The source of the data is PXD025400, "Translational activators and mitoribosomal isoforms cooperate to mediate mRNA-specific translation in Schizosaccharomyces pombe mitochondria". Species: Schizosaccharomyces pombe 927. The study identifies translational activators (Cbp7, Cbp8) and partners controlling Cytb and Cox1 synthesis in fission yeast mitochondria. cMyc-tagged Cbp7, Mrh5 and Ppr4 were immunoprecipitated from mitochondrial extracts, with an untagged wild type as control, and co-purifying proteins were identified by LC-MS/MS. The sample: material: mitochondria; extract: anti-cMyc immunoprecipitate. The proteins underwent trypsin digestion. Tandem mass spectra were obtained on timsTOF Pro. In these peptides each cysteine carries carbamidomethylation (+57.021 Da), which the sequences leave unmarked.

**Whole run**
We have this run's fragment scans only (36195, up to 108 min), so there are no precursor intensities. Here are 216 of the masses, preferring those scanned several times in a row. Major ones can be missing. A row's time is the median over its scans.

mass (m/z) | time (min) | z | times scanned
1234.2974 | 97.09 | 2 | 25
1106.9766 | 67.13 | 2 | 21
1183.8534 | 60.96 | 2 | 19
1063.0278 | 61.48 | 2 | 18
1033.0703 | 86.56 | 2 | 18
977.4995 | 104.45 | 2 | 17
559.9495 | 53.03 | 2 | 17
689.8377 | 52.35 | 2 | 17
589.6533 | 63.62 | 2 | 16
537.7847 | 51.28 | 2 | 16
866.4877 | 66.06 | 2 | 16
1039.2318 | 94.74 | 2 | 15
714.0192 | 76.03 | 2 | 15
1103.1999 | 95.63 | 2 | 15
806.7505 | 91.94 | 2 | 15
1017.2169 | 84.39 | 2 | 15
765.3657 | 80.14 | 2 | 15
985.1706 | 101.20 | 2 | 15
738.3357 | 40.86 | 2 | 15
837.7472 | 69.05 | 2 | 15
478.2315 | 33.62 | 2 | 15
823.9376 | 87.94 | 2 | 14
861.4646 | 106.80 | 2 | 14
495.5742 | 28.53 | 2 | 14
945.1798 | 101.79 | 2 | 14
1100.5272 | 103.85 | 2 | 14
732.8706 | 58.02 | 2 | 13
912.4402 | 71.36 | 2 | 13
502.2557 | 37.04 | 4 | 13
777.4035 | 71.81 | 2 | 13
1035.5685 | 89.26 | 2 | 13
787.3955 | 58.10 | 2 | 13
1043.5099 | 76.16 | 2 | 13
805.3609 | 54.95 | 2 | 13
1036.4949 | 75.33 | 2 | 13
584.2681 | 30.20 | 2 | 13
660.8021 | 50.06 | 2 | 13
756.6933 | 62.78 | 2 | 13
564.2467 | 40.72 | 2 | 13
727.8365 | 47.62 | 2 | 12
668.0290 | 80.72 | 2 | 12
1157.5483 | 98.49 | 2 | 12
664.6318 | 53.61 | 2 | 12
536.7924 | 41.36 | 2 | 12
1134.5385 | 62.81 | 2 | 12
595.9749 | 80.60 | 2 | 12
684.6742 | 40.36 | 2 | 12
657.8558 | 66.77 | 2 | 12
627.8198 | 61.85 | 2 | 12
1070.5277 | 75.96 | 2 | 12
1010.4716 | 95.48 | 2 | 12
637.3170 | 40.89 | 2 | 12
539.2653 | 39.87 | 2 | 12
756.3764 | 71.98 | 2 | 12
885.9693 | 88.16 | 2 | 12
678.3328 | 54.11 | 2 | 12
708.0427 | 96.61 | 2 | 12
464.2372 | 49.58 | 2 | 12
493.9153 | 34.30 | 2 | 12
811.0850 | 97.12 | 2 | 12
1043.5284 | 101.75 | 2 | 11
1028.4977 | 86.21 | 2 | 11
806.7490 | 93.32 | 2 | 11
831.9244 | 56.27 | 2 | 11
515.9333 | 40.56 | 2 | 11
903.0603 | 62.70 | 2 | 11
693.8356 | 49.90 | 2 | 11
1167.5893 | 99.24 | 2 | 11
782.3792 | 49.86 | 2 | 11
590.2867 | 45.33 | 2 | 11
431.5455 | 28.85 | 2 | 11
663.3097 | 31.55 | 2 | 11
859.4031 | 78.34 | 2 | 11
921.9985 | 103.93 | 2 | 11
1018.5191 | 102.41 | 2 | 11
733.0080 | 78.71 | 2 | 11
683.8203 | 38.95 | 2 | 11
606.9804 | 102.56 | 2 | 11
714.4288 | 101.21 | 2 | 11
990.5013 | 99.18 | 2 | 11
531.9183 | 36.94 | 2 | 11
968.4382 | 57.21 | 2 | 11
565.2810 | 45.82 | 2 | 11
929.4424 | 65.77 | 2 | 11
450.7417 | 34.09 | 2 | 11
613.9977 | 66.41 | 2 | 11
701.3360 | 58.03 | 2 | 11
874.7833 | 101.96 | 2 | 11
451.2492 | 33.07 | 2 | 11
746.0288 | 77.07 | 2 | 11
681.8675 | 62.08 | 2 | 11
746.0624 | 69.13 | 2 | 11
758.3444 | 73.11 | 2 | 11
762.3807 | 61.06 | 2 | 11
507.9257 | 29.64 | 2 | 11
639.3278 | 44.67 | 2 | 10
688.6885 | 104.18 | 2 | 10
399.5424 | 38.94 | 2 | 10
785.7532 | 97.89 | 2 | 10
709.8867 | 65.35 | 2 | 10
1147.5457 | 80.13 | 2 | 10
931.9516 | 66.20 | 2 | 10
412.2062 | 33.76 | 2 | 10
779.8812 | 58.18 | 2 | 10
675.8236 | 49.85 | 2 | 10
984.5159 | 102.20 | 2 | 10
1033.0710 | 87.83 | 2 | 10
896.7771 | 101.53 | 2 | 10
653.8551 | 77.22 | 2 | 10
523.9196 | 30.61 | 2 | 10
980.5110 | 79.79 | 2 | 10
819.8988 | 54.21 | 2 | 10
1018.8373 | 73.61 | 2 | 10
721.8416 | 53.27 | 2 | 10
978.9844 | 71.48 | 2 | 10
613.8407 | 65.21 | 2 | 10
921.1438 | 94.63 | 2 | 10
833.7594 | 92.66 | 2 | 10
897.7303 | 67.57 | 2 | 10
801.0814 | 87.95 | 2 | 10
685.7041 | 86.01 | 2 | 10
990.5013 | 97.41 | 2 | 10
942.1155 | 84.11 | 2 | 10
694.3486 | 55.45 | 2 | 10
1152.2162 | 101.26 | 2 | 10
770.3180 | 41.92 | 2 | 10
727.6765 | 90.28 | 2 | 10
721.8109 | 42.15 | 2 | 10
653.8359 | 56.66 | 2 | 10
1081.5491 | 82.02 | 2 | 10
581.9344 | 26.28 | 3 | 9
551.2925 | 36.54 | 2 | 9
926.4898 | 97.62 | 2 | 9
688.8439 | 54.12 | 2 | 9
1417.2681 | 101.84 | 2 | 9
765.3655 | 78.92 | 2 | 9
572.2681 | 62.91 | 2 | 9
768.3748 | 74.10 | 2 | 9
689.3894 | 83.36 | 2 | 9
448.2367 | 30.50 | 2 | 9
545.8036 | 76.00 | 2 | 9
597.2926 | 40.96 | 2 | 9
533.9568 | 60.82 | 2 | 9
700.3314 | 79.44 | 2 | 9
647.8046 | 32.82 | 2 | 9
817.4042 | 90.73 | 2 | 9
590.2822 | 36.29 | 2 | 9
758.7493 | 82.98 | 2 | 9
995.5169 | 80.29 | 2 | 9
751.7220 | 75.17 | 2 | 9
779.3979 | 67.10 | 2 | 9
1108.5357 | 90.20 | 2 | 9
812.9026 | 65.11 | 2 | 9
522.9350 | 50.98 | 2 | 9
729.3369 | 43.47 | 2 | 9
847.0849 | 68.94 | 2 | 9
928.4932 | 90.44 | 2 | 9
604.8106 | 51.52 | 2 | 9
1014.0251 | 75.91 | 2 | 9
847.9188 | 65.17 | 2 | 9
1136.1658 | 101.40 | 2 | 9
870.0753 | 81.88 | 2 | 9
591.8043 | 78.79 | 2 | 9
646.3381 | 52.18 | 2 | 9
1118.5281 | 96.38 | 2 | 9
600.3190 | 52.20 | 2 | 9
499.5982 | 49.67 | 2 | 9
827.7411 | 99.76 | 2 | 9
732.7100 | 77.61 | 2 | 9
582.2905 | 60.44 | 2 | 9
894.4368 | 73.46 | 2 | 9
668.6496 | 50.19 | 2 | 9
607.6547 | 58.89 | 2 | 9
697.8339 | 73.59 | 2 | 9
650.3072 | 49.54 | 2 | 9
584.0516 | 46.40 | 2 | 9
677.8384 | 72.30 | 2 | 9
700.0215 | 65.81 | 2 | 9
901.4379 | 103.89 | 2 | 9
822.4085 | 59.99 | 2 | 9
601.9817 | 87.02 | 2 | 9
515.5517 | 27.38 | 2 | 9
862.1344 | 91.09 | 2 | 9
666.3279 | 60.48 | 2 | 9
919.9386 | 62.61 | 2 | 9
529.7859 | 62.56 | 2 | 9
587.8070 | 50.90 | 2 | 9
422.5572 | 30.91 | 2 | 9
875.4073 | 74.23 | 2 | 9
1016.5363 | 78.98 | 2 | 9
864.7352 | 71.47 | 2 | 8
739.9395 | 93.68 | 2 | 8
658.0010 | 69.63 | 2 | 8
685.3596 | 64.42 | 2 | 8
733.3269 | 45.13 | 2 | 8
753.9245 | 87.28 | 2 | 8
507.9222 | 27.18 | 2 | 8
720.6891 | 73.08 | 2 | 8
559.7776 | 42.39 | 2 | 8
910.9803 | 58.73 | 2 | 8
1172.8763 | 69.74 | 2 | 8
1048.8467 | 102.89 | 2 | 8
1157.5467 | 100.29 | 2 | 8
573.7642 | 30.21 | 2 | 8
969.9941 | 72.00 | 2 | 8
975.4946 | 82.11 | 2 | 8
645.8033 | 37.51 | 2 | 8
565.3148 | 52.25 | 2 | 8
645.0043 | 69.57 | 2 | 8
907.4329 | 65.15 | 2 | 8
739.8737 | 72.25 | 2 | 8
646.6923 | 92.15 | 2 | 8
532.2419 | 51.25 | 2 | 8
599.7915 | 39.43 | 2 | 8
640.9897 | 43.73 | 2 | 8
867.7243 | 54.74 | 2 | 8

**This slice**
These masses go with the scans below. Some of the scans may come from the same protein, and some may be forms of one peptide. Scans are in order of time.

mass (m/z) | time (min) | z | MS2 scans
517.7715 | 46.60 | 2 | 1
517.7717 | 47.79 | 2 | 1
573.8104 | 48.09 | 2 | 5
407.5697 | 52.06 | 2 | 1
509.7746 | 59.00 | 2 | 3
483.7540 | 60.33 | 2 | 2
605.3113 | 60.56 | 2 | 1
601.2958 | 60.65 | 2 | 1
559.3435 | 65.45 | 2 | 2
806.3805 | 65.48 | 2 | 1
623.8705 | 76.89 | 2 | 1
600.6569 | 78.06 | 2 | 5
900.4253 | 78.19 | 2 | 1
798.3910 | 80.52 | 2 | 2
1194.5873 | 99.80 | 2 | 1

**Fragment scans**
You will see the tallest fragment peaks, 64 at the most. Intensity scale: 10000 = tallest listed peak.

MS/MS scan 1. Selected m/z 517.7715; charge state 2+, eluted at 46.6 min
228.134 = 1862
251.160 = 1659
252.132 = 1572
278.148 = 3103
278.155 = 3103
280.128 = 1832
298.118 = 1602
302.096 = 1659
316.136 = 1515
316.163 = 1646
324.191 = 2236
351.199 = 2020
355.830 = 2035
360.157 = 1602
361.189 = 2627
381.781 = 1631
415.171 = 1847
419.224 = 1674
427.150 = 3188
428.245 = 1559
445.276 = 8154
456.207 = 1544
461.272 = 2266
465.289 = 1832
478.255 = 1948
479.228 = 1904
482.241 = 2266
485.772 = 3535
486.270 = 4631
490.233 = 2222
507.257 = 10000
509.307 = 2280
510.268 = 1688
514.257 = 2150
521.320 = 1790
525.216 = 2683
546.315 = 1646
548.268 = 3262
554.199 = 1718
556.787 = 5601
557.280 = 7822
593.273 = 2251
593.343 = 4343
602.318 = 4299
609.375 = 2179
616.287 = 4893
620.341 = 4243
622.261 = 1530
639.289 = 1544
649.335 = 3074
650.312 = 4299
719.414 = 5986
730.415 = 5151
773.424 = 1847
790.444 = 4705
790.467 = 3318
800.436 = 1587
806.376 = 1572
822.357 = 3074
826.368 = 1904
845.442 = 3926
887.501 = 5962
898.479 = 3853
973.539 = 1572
Matches:
1. M(+15.99)PAVLQTMK | 0.99
Source protein: Probable alpha-1,2-galactosyltransferase gmh2 (gmh2, Q09681)
Fragment ions: b3-CH4SO at 252.132, y2 at 278.155, b3-H2O at 298.118, b3 at 316.136, y6-H2O^2 at 351.199, y3-H2O at 361.189, p-CH4SO^2 at 485.772, y4-NH3 at 490.233, y4 at 507.257, internal PAVLQ at 509.307, b5-H2O at 510.268, y5 at 620.341, y6 at 719.414, y7-NH3 at 773.424, y7 at 790.444, y8 at 887.501

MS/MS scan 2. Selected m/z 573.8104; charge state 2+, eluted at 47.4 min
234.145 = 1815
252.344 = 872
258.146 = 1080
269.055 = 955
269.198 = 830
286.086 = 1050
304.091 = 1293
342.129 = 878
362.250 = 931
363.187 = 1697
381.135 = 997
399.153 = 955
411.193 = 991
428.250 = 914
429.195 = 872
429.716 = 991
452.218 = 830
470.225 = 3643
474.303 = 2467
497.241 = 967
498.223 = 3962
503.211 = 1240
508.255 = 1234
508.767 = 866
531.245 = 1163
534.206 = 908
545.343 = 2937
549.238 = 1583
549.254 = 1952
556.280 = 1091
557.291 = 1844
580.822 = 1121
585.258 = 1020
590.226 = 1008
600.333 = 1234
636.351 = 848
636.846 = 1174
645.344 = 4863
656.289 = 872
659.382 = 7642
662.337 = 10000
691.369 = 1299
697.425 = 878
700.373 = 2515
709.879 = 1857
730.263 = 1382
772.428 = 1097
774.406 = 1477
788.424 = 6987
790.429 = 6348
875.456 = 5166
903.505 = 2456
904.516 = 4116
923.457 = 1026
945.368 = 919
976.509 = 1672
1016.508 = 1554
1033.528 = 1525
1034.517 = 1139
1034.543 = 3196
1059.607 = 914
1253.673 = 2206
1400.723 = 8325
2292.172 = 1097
Matches:
1. LGTSENALSVR | 0.99
Source protein: Pre-rRNA-processing protein rix1 (rix1, P87243)
Fragment ions: y8-NH3^2 at 429.716, b5-H2O at 470.225, y4 at 474.303, y5 at 545.343, b7-NH3 at 656.289, y6 at 659.382, y7 at 788.424, y8 at 875.456, y9 at 976.509, y10-NH3 at 1016.508, y10 at 1033.528

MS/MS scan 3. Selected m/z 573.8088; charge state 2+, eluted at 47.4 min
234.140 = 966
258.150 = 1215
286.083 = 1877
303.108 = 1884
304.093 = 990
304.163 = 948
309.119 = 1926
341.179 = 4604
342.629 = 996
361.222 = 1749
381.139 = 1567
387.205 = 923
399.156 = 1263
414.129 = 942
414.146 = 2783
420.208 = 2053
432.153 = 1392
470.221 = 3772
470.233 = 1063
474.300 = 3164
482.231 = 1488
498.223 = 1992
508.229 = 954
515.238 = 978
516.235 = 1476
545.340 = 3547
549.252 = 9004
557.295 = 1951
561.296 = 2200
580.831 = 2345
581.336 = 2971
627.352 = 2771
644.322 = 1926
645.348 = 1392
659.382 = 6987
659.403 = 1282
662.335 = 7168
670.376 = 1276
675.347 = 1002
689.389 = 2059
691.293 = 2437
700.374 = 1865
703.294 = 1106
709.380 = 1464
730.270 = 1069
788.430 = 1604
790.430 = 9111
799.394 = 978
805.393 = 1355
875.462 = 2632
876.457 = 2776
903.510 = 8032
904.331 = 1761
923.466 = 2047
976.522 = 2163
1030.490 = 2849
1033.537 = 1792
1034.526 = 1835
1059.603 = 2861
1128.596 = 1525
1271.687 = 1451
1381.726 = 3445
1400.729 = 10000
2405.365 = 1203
Same precursor as scan 2 and at about the same time. The peaks in common include that scan's y4, y5, y6, y7, y8, y9 and y10.
Matches:
1. LGTSENALSVR | 0.99
Source protein: Pre-rRNA-processing protein rix1 (rix1, P87243)
Fragment ions: b4-H2O at 341.179, y3 at 361.222, b5-H2O at 470.221, y4 at 474.300, y5 at 545.340, y6 at 659.382, y7 at 788.430, y8 at 875.462, y9 at 976.522, y10 at 1033.537

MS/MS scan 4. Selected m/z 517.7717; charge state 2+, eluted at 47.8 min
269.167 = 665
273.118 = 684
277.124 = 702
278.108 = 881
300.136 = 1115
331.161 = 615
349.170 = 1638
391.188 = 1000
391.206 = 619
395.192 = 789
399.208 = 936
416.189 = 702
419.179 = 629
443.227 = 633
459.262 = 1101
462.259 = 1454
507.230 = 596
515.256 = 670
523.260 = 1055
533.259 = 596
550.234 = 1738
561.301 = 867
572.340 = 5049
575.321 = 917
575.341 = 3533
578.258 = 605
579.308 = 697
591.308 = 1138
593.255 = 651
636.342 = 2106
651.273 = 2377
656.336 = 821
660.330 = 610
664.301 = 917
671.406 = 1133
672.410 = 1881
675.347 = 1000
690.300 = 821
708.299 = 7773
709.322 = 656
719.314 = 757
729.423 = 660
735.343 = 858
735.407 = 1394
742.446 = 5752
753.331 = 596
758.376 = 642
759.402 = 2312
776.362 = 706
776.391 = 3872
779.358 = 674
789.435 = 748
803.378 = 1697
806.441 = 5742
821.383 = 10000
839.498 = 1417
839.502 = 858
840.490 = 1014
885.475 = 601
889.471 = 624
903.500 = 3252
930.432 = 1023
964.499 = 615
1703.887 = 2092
Matches:
1. MPAVLQTM(+15.99)K | 0.99
Source protein: Probable alpha-1,2-galactosyltransferase gmh2 (gmh2, Q09681)
Fragment ions: y2-NH3 at 277.124, b3 at 300.136, y3 at 395.192, b4 at 399.208, y4 at 523.260, y5-CH4SO at 572.340, y5 at 636.342, y6-CH4SO at 671.406, y6 at 735.407, y7-CH4SO at 742.446, y7 at 806.441, y8-CH4SO at 839.498, y8-H2O at 885.475, y8 at 903.500

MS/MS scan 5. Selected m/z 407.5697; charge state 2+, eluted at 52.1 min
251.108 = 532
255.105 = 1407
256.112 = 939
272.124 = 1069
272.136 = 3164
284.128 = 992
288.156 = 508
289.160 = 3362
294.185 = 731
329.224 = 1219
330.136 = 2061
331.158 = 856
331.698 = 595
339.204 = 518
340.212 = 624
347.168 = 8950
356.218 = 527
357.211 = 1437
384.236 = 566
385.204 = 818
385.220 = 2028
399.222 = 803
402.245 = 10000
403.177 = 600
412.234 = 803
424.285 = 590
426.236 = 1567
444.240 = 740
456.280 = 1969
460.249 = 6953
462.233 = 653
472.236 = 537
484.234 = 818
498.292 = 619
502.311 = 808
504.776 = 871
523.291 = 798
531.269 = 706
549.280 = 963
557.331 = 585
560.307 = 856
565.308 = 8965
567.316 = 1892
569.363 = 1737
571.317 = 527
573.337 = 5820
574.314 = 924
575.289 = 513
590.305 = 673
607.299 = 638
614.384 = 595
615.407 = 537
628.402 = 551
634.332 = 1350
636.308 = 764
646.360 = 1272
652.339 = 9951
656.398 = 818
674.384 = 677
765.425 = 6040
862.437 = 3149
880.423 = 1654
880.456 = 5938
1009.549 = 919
Matches: not identified

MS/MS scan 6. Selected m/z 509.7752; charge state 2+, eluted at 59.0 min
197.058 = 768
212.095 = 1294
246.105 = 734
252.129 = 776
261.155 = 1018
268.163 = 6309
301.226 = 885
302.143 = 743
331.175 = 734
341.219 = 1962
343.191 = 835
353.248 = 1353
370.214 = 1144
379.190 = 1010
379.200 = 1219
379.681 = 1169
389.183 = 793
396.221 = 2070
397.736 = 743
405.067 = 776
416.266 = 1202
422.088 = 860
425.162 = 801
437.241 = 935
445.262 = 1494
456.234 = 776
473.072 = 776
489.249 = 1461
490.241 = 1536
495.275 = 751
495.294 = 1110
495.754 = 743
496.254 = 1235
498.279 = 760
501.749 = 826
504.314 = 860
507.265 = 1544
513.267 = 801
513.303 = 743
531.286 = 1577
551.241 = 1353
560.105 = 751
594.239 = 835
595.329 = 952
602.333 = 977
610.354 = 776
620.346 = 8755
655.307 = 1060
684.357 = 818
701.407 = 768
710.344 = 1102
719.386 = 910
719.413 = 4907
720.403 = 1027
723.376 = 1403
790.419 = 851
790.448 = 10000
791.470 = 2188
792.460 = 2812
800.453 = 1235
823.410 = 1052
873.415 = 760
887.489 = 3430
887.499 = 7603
Relative to scan 1, the neutral mass is about 15.99 Da lighter. Recurring here: scan 1's y4, y5, y6, y7 and y8.
Matches:
1. MPAVLQTMK | 0.99
Source protein: Probable alpha-1,2-galactosyltransferase gmh2 (gmh2, Q09681)
Fragment ions: internal PAV at 268.163, internal VLQ at 341.219, y3 at 379.200, y4-H2O at 489.249, y4-NH3 at 490.241, y4 at 507.265, y5-H2O at 602.333, internal PAVLQT at 610.354, y5 at 620.346, y6-H2O at 701.407, y6 at 719.413, b7-H2O at 723.376, y7 at 790.448, y8 at 887.499

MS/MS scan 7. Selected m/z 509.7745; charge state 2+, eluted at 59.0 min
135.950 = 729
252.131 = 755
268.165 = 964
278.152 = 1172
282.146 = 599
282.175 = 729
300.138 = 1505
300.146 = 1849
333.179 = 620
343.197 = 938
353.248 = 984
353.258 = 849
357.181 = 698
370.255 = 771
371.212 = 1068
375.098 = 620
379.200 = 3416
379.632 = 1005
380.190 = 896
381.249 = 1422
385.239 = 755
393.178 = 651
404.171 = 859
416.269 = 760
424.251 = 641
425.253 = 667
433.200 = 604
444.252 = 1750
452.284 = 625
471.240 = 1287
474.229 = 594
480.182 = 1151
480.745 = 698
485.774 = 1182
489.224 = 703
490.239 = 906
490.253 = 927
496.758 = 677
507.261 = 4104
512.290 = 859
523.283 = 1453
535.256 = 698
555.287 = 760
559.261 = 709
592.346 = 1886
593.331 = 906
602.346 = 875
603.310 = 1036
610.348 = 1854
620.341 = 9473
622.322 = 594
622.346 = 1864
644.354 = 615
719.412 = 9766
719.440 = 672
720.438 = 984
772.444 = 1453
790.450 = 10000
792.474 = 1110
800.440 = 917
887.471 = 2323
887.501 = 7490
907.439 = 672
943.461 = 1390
Same precursor as scan 6 and at about the same time. Recurring here: scan 6's y3, y4, y5, y6, y7 and y8.
Matches:
1. MPAVLQTMK | 0.99
Source protein: Probable alpha-1,2-galactosyltransferase gmh2 (gmh2, Q09681)
Fragment ions: internal PAV at 268.165, y2 at 278.152, b3 at 300.138, internal LQT at 343.197, y3 at 379.200, internal PAVL at 381.249, y8^2 at 444.252, y4-NH3 at 490.239, y4 at 507.261, b5 at 512.290, y5-NH3 at 603.310, y5 at 620.341, b6-H2O at 622.346, y6 at 719.412, y7-H2O at 772.444, y7 at 790.450, y8 at 887.501

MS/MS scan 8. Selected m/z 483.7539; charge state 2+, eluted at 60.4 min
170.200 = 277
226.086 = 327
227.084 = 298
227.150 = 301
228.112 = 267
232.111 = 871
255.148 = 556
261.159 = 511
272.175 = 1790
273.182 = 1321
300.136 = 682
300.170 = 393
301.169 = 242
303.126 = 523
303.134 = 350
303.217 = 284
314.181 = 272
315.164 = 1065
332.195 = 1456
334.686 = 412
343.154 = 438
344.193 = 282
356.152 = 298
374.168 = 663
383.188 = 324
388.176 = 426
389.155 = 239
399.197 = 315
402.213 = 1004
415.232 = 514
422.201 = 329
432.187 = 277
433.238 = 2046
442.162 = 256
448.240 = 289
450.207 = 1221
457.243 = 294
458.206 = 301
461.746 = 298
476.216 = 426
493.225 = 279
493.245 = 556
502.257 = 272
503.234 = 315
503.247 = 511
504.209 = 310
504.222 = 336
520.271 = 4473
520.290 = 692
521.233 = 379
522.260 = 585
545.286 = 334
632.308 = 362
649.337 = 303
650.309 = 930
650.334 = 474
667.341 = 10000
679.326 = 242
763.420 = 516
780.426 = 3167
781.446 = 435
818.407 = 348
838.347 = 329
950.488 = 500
Matches:
1. WIFSTNAK | 0.99
Source protein: Cytochrome c oxidase subunit 1 (cox1, P07657)
Fragment ions: internal IF at 261.159, a2 at 272.175, b2 at 300.170, y3-H2O at 314.181, y3-NH3 at 315.164, y3 at 332.195, internal STNA at 374.168, y4-H2O at 415.232, y4 at 433.238, y5-H2O at 502.257, y5-NH3 at 503.247, y5 at 520.271, y6-H2O at 649.337, y6-NH3 at 650.309, y6 at 667.341, y7 at 780.426

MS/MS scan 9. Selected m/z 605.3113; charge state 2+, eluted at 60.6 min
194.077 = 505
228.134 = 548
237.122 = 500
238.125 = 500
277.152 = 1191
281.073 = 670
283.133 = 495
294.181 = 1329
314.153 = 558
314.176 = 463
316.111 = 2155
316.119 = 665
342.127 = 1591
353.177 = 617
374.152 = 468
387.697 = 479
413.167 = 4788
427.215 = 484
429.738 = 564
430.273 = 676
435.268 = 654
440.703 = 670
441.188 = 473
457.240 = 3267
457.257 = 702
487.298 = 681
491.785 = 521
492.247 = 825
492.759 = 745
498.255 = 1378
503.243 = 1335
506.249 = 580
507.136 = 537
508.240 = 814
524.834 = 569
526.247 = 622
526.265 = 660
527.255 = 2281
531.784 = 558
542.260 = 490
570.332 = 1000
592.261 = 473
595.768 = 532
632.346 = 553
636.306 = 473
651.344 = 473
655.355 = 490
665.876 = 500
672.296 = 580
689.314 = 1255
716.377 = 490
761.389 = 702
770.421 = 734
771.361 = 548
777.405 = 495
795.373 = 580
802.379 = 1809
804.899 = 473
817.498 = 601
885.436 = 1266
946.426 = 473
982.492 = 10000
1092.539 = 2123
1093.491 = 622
Matches:
1. VQPDEAIYFK | 0.99
Source protein: Glucose-6-phosphate 1-dehydrogenase (zwf1, O00091)
Fragment ions: b2 at 228.134, y2-NH3 at 277.152, y2 at 294.181, internal PDE at 342.127, internal PDEA at 413.167, y3 at 457.240, internal PDEAI at 526.247, y4 at 570.332, internal PDEAIY at 689.314, y6 at 770.421, y7 at 885.436, y8 at 982.492, y9-H2O at 1092.539

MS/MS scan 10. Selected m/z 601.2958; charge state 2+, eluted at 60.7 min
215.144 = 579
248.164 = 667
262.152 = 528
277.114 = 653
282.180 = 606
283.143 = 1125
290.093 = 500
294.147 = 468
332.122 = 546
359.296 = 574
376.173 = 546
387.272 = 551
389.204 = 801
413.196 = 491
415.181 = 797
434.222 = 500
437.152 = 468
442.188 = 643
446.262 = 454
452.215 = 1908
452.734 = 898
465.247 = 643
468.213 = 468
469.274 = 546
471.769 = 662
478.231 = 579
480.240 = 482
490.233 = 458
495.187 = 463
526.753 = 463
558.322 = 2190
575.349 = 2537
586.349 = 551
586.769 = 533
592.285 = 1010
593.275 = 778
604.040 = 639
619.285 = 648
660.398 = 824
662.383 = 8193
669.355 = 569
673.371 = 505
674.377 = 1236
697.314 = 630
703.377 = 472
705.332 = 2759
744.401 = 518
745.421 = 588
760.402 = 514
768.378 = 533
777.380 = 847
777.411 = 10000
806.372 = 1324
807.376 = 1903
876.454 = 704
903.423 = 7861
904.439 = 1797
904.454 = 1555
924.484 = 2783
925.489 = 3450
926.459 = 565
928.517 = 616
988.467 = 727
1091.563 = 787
Matches:
1. GGYFDSSTIVR | 0.99
Source protein: Glucose-6-phosphate 1-dehydrogenase (zwf1, O00091)
Fragment ions: y3 at 387.272, y7^2 at 389.204, y5-NH3 at 558.322, y5 at 575.349, p-H2O^2 at 592.285, y6 at 662.383, y7 at 777.411, y8 at 924.484

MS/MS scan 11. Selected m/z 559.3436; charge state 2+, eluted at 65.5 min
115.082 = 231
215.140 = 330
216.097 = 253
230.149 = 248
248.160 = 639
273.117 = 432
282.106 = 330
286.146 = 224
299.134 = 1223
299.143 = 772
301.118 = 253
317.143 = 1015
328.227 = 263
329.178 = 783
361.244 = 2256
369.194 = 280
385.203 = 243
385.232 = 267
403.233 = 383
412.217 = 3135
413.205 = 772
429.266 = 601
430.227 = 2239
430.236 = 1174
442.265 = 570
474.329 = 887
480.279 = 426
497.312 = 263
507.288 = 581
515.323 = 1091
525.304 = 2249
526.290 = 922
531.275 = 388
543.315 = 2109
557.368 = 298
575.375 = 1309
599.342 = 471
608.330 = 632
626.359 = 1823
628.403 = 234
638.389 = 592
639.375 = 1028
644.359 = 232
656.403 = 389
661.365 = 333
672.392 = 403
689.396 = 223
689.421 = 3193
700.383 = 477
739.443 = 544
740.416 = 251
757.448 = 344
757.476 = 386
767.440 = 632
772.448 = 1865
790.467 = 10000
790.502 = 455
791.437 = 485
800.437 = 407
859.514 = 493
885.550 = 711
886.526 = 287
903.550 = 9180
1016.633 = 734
Matches:
1. TLITNTILTK | 0.99
Source protein: Probable alpha-1,2-galactosyltransferase gmh2 (gmh2, Q09681)
Fragment ions: b2 at 215.140, internal TN at 216.097, y2-H2O at 230.149, y2 at 248.160, internal TNT-H2O at 299.134, internal TNT at 317.143, b3 at 328.227, y3 at 361.244, b4 at 429.266, internal ITNT at 430.227, internal LITN at 442.265, y4 at 474.329, a5 at 515.323, b5-H2O at 525.304, b5-NH3 at 526.290, b5 at 543.315, y5-H2O at 557.368, y5 at 575.375, b6-H2O at 626.359, b6 at 644.359, y6-NH3 at 672.392, y6 at 689.421, b7-H2O at 739.443, b7-NH3 at 740.416, b7 at 757.448, y7-H2O at 772.448, y7 at 790.467, y8-H2O at 885.550, y8-NH3 at 886.526, y8 at 903.550, y9 at 1016.633

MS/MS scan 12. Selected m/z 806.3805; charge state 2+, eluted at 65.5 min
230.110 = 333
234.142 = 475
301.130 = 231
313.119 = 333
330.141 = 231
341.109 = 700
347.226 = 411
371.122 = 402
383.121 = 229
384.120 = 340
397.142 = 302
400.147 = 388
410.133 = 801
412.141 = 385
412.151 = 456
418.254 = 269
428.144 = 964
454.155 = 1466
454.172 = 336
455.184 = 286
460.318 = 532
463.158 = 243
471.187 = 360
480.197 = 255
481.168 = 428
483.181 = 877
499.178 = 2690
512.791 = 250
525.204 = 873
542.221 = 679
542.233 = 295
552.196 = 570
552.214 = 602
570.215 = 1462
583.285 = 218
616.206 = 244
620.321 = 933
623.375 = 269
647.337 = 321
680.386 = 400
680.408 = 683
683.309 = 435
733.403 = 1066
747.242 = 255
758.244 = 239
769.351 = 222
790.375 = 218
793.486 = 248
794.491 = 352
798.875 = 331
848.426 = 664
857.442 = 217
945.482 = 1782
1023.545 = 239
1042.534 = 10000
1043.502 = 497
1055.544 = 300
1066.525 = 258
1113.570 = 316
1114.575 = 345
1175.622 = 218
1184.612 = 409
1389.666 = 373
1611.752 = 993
Matches:
1. ANNEQDM(+15.99)LGYLISK | 0.90
Source protein: Probable alpha-1,2-galactosyltransferase gmh2 (gmh2, Q09681)
Fragment ions: y2 at 234.142, y3 at 347.226, b4-NH3 at 412.151, y4 at 460.318, y5 at 623.375, y6 at 680.408, y7 at 793.486, y9 at 1055.544

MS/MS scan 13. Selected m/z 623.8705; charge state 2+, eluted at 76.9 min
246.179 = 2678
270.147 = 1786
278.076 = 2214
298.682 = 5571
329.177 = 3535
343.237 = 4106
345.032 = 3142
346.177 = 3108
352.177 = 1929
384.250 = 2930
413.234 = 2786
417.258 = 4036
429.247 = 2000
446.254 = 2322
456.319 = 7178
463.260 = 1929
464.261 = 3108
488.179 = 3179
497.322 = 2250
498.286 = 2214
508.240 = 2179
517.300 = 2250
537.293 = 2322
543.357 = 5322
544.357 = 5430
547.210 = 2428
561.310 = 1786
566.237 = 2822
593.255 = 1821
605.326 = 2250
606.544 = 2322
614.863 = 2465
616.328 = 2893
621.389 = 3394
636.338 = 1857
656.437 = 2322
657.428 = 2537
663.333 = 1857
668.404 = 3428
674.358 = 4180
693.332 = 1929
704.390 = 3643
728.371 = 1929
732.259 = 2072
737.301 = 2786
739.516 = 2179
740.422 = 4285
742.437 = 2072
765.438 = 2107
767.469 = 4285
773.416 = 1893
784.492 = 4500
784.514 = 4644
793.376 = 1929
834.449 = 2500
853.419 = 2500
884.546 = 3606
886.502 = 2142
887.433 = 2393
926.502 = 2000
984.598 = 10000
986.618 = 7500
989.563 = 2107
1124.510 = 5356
Matches:
1. VYTVQLSLPVK | 0.99
Source protein: Pre-rRNA-processing protein rix1 (rix1, P87243)
Fragment ions: y2 at 246.179, y3 at 343.237, b3-H2O at 346.177, y4 at 456.319, b4 at 463.260, y5 at 543.357, p-H2O^2 at 614.863, y6 at 656.437, b6 at 704.390, y7-NH3 at 767.469, b7-H2O at 773.416, y7 at 784.492, b8-H2O at 886.502, y9 at 984.598

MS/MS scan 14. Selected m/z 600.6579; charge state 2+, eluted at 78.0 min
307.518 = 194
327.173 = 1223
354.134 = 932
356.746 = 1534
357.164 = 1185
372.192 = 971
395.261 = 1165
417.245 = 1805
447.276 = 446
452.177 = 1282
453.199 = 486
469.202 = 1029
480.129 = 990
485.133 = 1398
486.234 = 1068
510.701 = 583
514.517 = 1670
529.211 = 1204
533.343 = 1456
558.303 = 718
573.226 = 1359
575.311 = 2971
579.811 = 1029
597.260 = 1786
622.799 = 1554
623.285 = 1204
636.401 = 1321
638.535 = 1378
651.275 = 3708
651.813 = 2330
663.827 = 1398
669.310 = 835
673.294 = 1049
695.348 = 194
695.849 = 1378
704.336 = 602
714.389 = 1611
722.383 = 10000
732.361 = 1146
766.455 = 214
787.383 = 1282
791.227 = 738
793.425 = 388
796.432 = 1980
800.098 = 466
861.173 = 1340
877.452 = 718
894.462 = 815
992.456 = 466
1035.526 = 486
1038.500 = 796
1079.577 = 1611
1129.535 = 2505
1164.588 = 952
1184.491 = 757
Matches: unassigned

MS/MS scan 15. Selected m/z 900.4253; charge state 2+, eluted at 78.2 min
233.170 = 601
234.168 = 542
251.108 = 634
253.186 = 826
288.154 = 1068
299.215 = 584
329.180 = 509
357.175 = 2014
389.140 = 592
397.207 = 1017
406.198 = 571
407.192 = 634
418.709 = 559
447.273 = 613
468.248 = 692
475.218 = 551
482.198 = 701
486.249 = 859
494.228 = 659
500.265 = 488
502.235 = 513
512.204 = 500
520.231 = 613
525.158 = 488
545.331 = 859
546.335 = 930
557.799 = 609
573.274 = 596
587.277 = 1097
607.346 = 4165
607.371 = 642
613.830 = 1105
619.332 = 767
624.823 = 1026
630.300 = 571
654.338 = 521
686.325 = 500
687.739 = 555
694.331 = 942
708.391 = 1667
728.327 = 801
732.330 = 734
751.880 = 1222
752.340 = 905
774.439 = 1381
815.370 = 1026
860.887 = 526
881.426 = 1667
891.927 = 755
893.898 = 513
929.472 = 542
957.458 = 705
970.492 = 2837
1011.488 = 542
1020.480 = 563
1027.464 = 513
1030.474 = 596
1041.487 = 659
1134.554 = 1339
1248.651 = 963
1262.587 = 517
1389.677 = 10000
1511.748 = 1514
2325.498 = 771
Matches:
1. SSLSYEYDFTPIYSK | 0.90
Source protein: Uncharacterized protein C9E9.15 (SPAC9E9.15, O14297)
Fragment ions: b3 at 288.154, b4-H2O at 357.175, y3 at 397.207, b5-H2O at 520.231, y5 at 607.346, y6 at 708.391, y8 at 970.492, y10 at 1262.587

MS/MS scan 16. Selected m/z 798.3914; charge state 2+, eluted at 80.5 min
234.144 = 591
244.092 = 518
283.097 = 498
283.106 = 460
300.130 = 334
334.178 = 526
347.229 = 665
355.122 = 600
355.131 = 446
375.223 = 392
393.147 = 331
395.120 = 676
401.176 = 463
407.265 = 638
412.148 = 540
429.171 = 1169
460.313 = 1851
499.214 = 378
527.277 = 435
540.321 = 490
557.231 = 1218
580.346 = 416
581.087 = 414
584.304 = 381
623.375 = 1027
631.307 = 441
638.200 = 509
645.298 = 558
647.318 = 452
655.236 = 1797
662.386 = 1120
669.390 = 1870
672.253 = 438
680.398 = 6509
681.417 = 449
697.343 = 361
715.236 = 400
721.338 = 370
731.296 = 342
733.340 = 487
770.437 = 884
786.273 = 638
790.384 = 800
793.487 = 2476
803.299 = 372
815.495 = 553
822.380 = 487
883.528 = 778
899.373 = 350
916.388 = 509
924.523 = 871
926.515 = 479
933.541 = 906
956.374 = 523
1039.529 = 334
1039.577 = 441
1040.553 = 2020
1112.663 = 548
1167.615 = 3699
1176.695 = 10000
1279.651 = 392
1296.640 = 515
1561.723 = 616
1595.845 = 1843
Relative to scan 12, the neutral mass is about 15.98 Da lighter. Recurring here: scan 12's y2, y3, y4, y5, y6 and y7.
Matches:
1. ANNEQDMLGYLISK | 0.99
Source protein: Probable alpha-1,2-galactosyltransferase gmh2 (gmh2, Q09681)
Fragment ions: y2 at 234.144, internal NE at 244.092, b3-NH3 at 283.106, b3 at 300.130, internal LGY at 334.178, y3 at 347.229, a4 at 401.176, b4-NH3 at 412.148, b4 at 429.171, y4 at 460.313, b5 at 557.231, y10^2 at 584.304, y5 at 623.375, b6-NH3 at 655.236, y6-H2O at 662.386, b6 at 672.253, y6 at 680.398, y12-NH3^2 at 697.343, b7-NH3 at 786.273, y7 at 793.487, b7 at 803.299, b8-NH3 at 899.373, b8 at 916.388, y8 at 924.523, b9-NH3 at 956.374, y9 at 1039.529, y10 at 1167.615, y11 at 1296.640

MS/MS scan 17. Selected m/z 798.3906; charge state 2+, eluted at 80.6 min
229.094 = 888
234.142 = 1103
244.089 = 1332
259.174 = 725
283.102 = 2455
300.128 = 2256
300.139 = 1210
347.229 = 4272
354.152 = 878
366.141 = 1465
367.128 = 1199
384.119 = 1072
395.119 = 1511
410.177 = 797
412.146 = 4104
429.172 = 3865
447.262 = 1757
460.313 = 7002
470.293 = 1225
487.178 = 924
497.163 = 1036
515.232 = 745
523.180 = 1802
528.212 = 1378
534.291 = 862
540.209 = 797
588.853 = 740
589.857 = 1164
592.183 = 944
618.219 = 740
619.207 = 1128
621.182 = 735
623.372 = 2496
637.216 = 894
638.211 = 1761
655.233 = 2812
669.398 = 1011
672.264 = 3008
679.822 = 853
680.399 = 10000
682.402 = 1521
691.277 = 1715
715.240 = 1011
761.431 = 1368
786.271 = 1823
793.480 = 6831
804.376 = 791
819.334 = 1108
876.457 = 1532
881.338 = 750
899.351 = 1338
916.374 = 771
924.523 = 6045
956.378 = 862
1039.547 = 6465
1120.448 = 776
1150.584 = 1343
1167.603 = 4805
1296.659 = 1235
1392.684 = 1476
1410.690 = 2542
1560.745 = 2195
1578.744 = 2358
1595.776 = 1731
The same precursor as scan 16 and at about the same time. The peaks in common include that scan's y4, y5, y6, y7, y8, y9, y10 and y11.
Matches:
1. ANNEQDMLGYLISK | 0.99
Source protein: Probable alpha-1,2-galactosyltransferase gmh2 (gmh2, Q09681)
Fragment ions: internal NN at 229.094, y2 at 234.142, b3-NH3 at 283.102, b3 at 300.128, y3 at 347.229, b4-NH3 at 412.146, b4 at 429.172, internal LGYL at 447.262, y4 at 460.313, internal NEQD at 487.178, b5-NH3 at 540.209, y5 at 623.372, b6-NH3 at 655.233, b6 at 672.264, y6 at 680.399, b7-NH3 at 786.271, y7 at 793.480, b8-NH3 at 899.351, b8 at 916.374, y8 at 924.523, b9-NH3 at 956.378, y9 at 1039.547, y10-NH3 at 1150.584, y10 at 1167.603, y11 at 1296.659, y12-H2O at 1392.684, y12 at 1410.690, p at 1595.776

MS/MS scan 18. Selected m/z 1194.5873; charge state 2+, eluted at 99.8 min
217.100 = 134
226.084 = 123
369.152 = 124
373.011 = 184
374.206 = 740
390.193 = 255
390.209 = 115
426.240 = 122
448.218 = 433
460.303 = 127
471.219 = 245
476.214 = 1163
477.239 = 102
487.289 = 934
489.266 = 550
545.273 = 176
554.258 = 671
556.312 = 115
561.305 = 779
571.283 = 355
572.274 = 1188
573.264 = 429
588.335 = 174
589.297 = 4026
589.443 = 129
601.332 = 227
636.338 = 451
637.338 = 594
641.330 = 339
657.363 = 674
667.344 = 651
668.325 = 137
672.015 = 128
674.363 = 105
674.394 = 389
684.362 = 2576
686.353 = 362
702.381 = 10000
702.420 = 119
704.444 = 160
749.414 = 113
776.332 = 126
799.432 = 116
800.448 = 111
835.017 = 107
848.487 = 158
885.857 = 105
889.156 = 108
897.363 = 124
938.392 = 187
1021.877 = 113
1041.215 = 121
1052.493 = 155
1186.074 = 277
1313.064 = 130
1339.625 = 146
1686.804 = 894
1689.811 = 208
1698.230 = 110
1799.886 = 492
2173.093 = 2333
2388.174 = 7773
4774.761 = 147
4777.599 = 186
Matches:
1. TNPYLIPSYFDDNVIFVNEK | 0.99
Source protein: Cytochrome c oxidase subunit 1 (cox1, P07657)
Fragment ions: internal PYL at 374.206, y3 at 390.193, a4 at 448.218, b4 at 476.214, internal PYLI at 487.289, y4 at 489.266, a5 at 561.305, b5-H2O at 571.283, b5-NH3 at 572.274, b5 at 589.297, y5 at 636.338, b6-H2O at 684.362, b6 at 702.381, y6 at 749.414, b7 at 799.432, y7 at 848.487, p-NH3^2 at 1186.074, y14 at 1686.804, y15 at 1799.886, y18 at 2173.093, p at 2388.174

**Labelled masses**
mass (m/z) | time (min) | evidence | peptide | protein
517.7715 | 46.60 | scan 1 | M(+15.99)PAVLQTMK | gmh2
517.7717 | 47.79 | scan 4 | MPAVLQTM(+15.99)K | gmh2
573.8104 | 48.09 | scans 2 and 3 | LGTSENALSVR | rix1
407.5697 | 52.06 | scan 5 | unlabelled | -
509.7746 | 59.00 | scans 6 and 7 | MPAVLQTMK | gmh2
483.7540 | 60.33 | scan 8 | WIFSTNAK | cox1
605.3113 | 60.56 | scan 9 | VQPDEAIYFK | zwf1
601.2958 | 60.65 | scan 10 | GGYFDSSTIVR | zwf1
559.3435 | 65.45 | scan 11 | TLITNTILTK | gmh2
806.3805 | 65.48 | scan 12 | ANNEQDM(+15.99)LGYLISK | gmh2
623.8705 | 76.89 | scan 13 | VYTVQLSLPVK | rix1
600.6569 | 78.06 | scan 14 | unlabelled | -
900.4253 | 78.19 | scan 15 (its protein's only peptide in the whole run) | SSLSYEYDFTPIYSK | SPAC9E9.15 (rests on one peptide)
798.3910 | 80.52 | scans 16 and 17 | ANNEQDMLGYLISK | gmh2
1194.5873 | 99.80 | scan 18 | TNPYLIPSYFDDNVIFVNEK | cox1

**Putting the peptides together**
- Scans 1, 4, 6, 7, 11, 12, 16 and 17: 3 peptides of Probable alpha-1,2-galactosyltransferase gmh2 (gmh2, Q09681). These scans cover residues 155-163, 200-209 and 275-288 of its 346 residues.
- Scans 2, 3 and 13: 2 peptides of Pre-rRNA-processing protein rix1 (rix1, P87243). These scans cover residues 47-57 and 319-329 of its 828 residues.
- Scans 8 and 18: 2 peptides of Cytochrome c oxidase subunit 1 (cox1, P07657). These scans cover residues 11-18 and 490-509 of its 537 residues.
- Scans 9 and 10: 2 peptides of Glucose-6-phosphate 1-dehydrogenase (zwf1, O00091). These scans cover residues 231-241 and 374-383 of its 500 residues.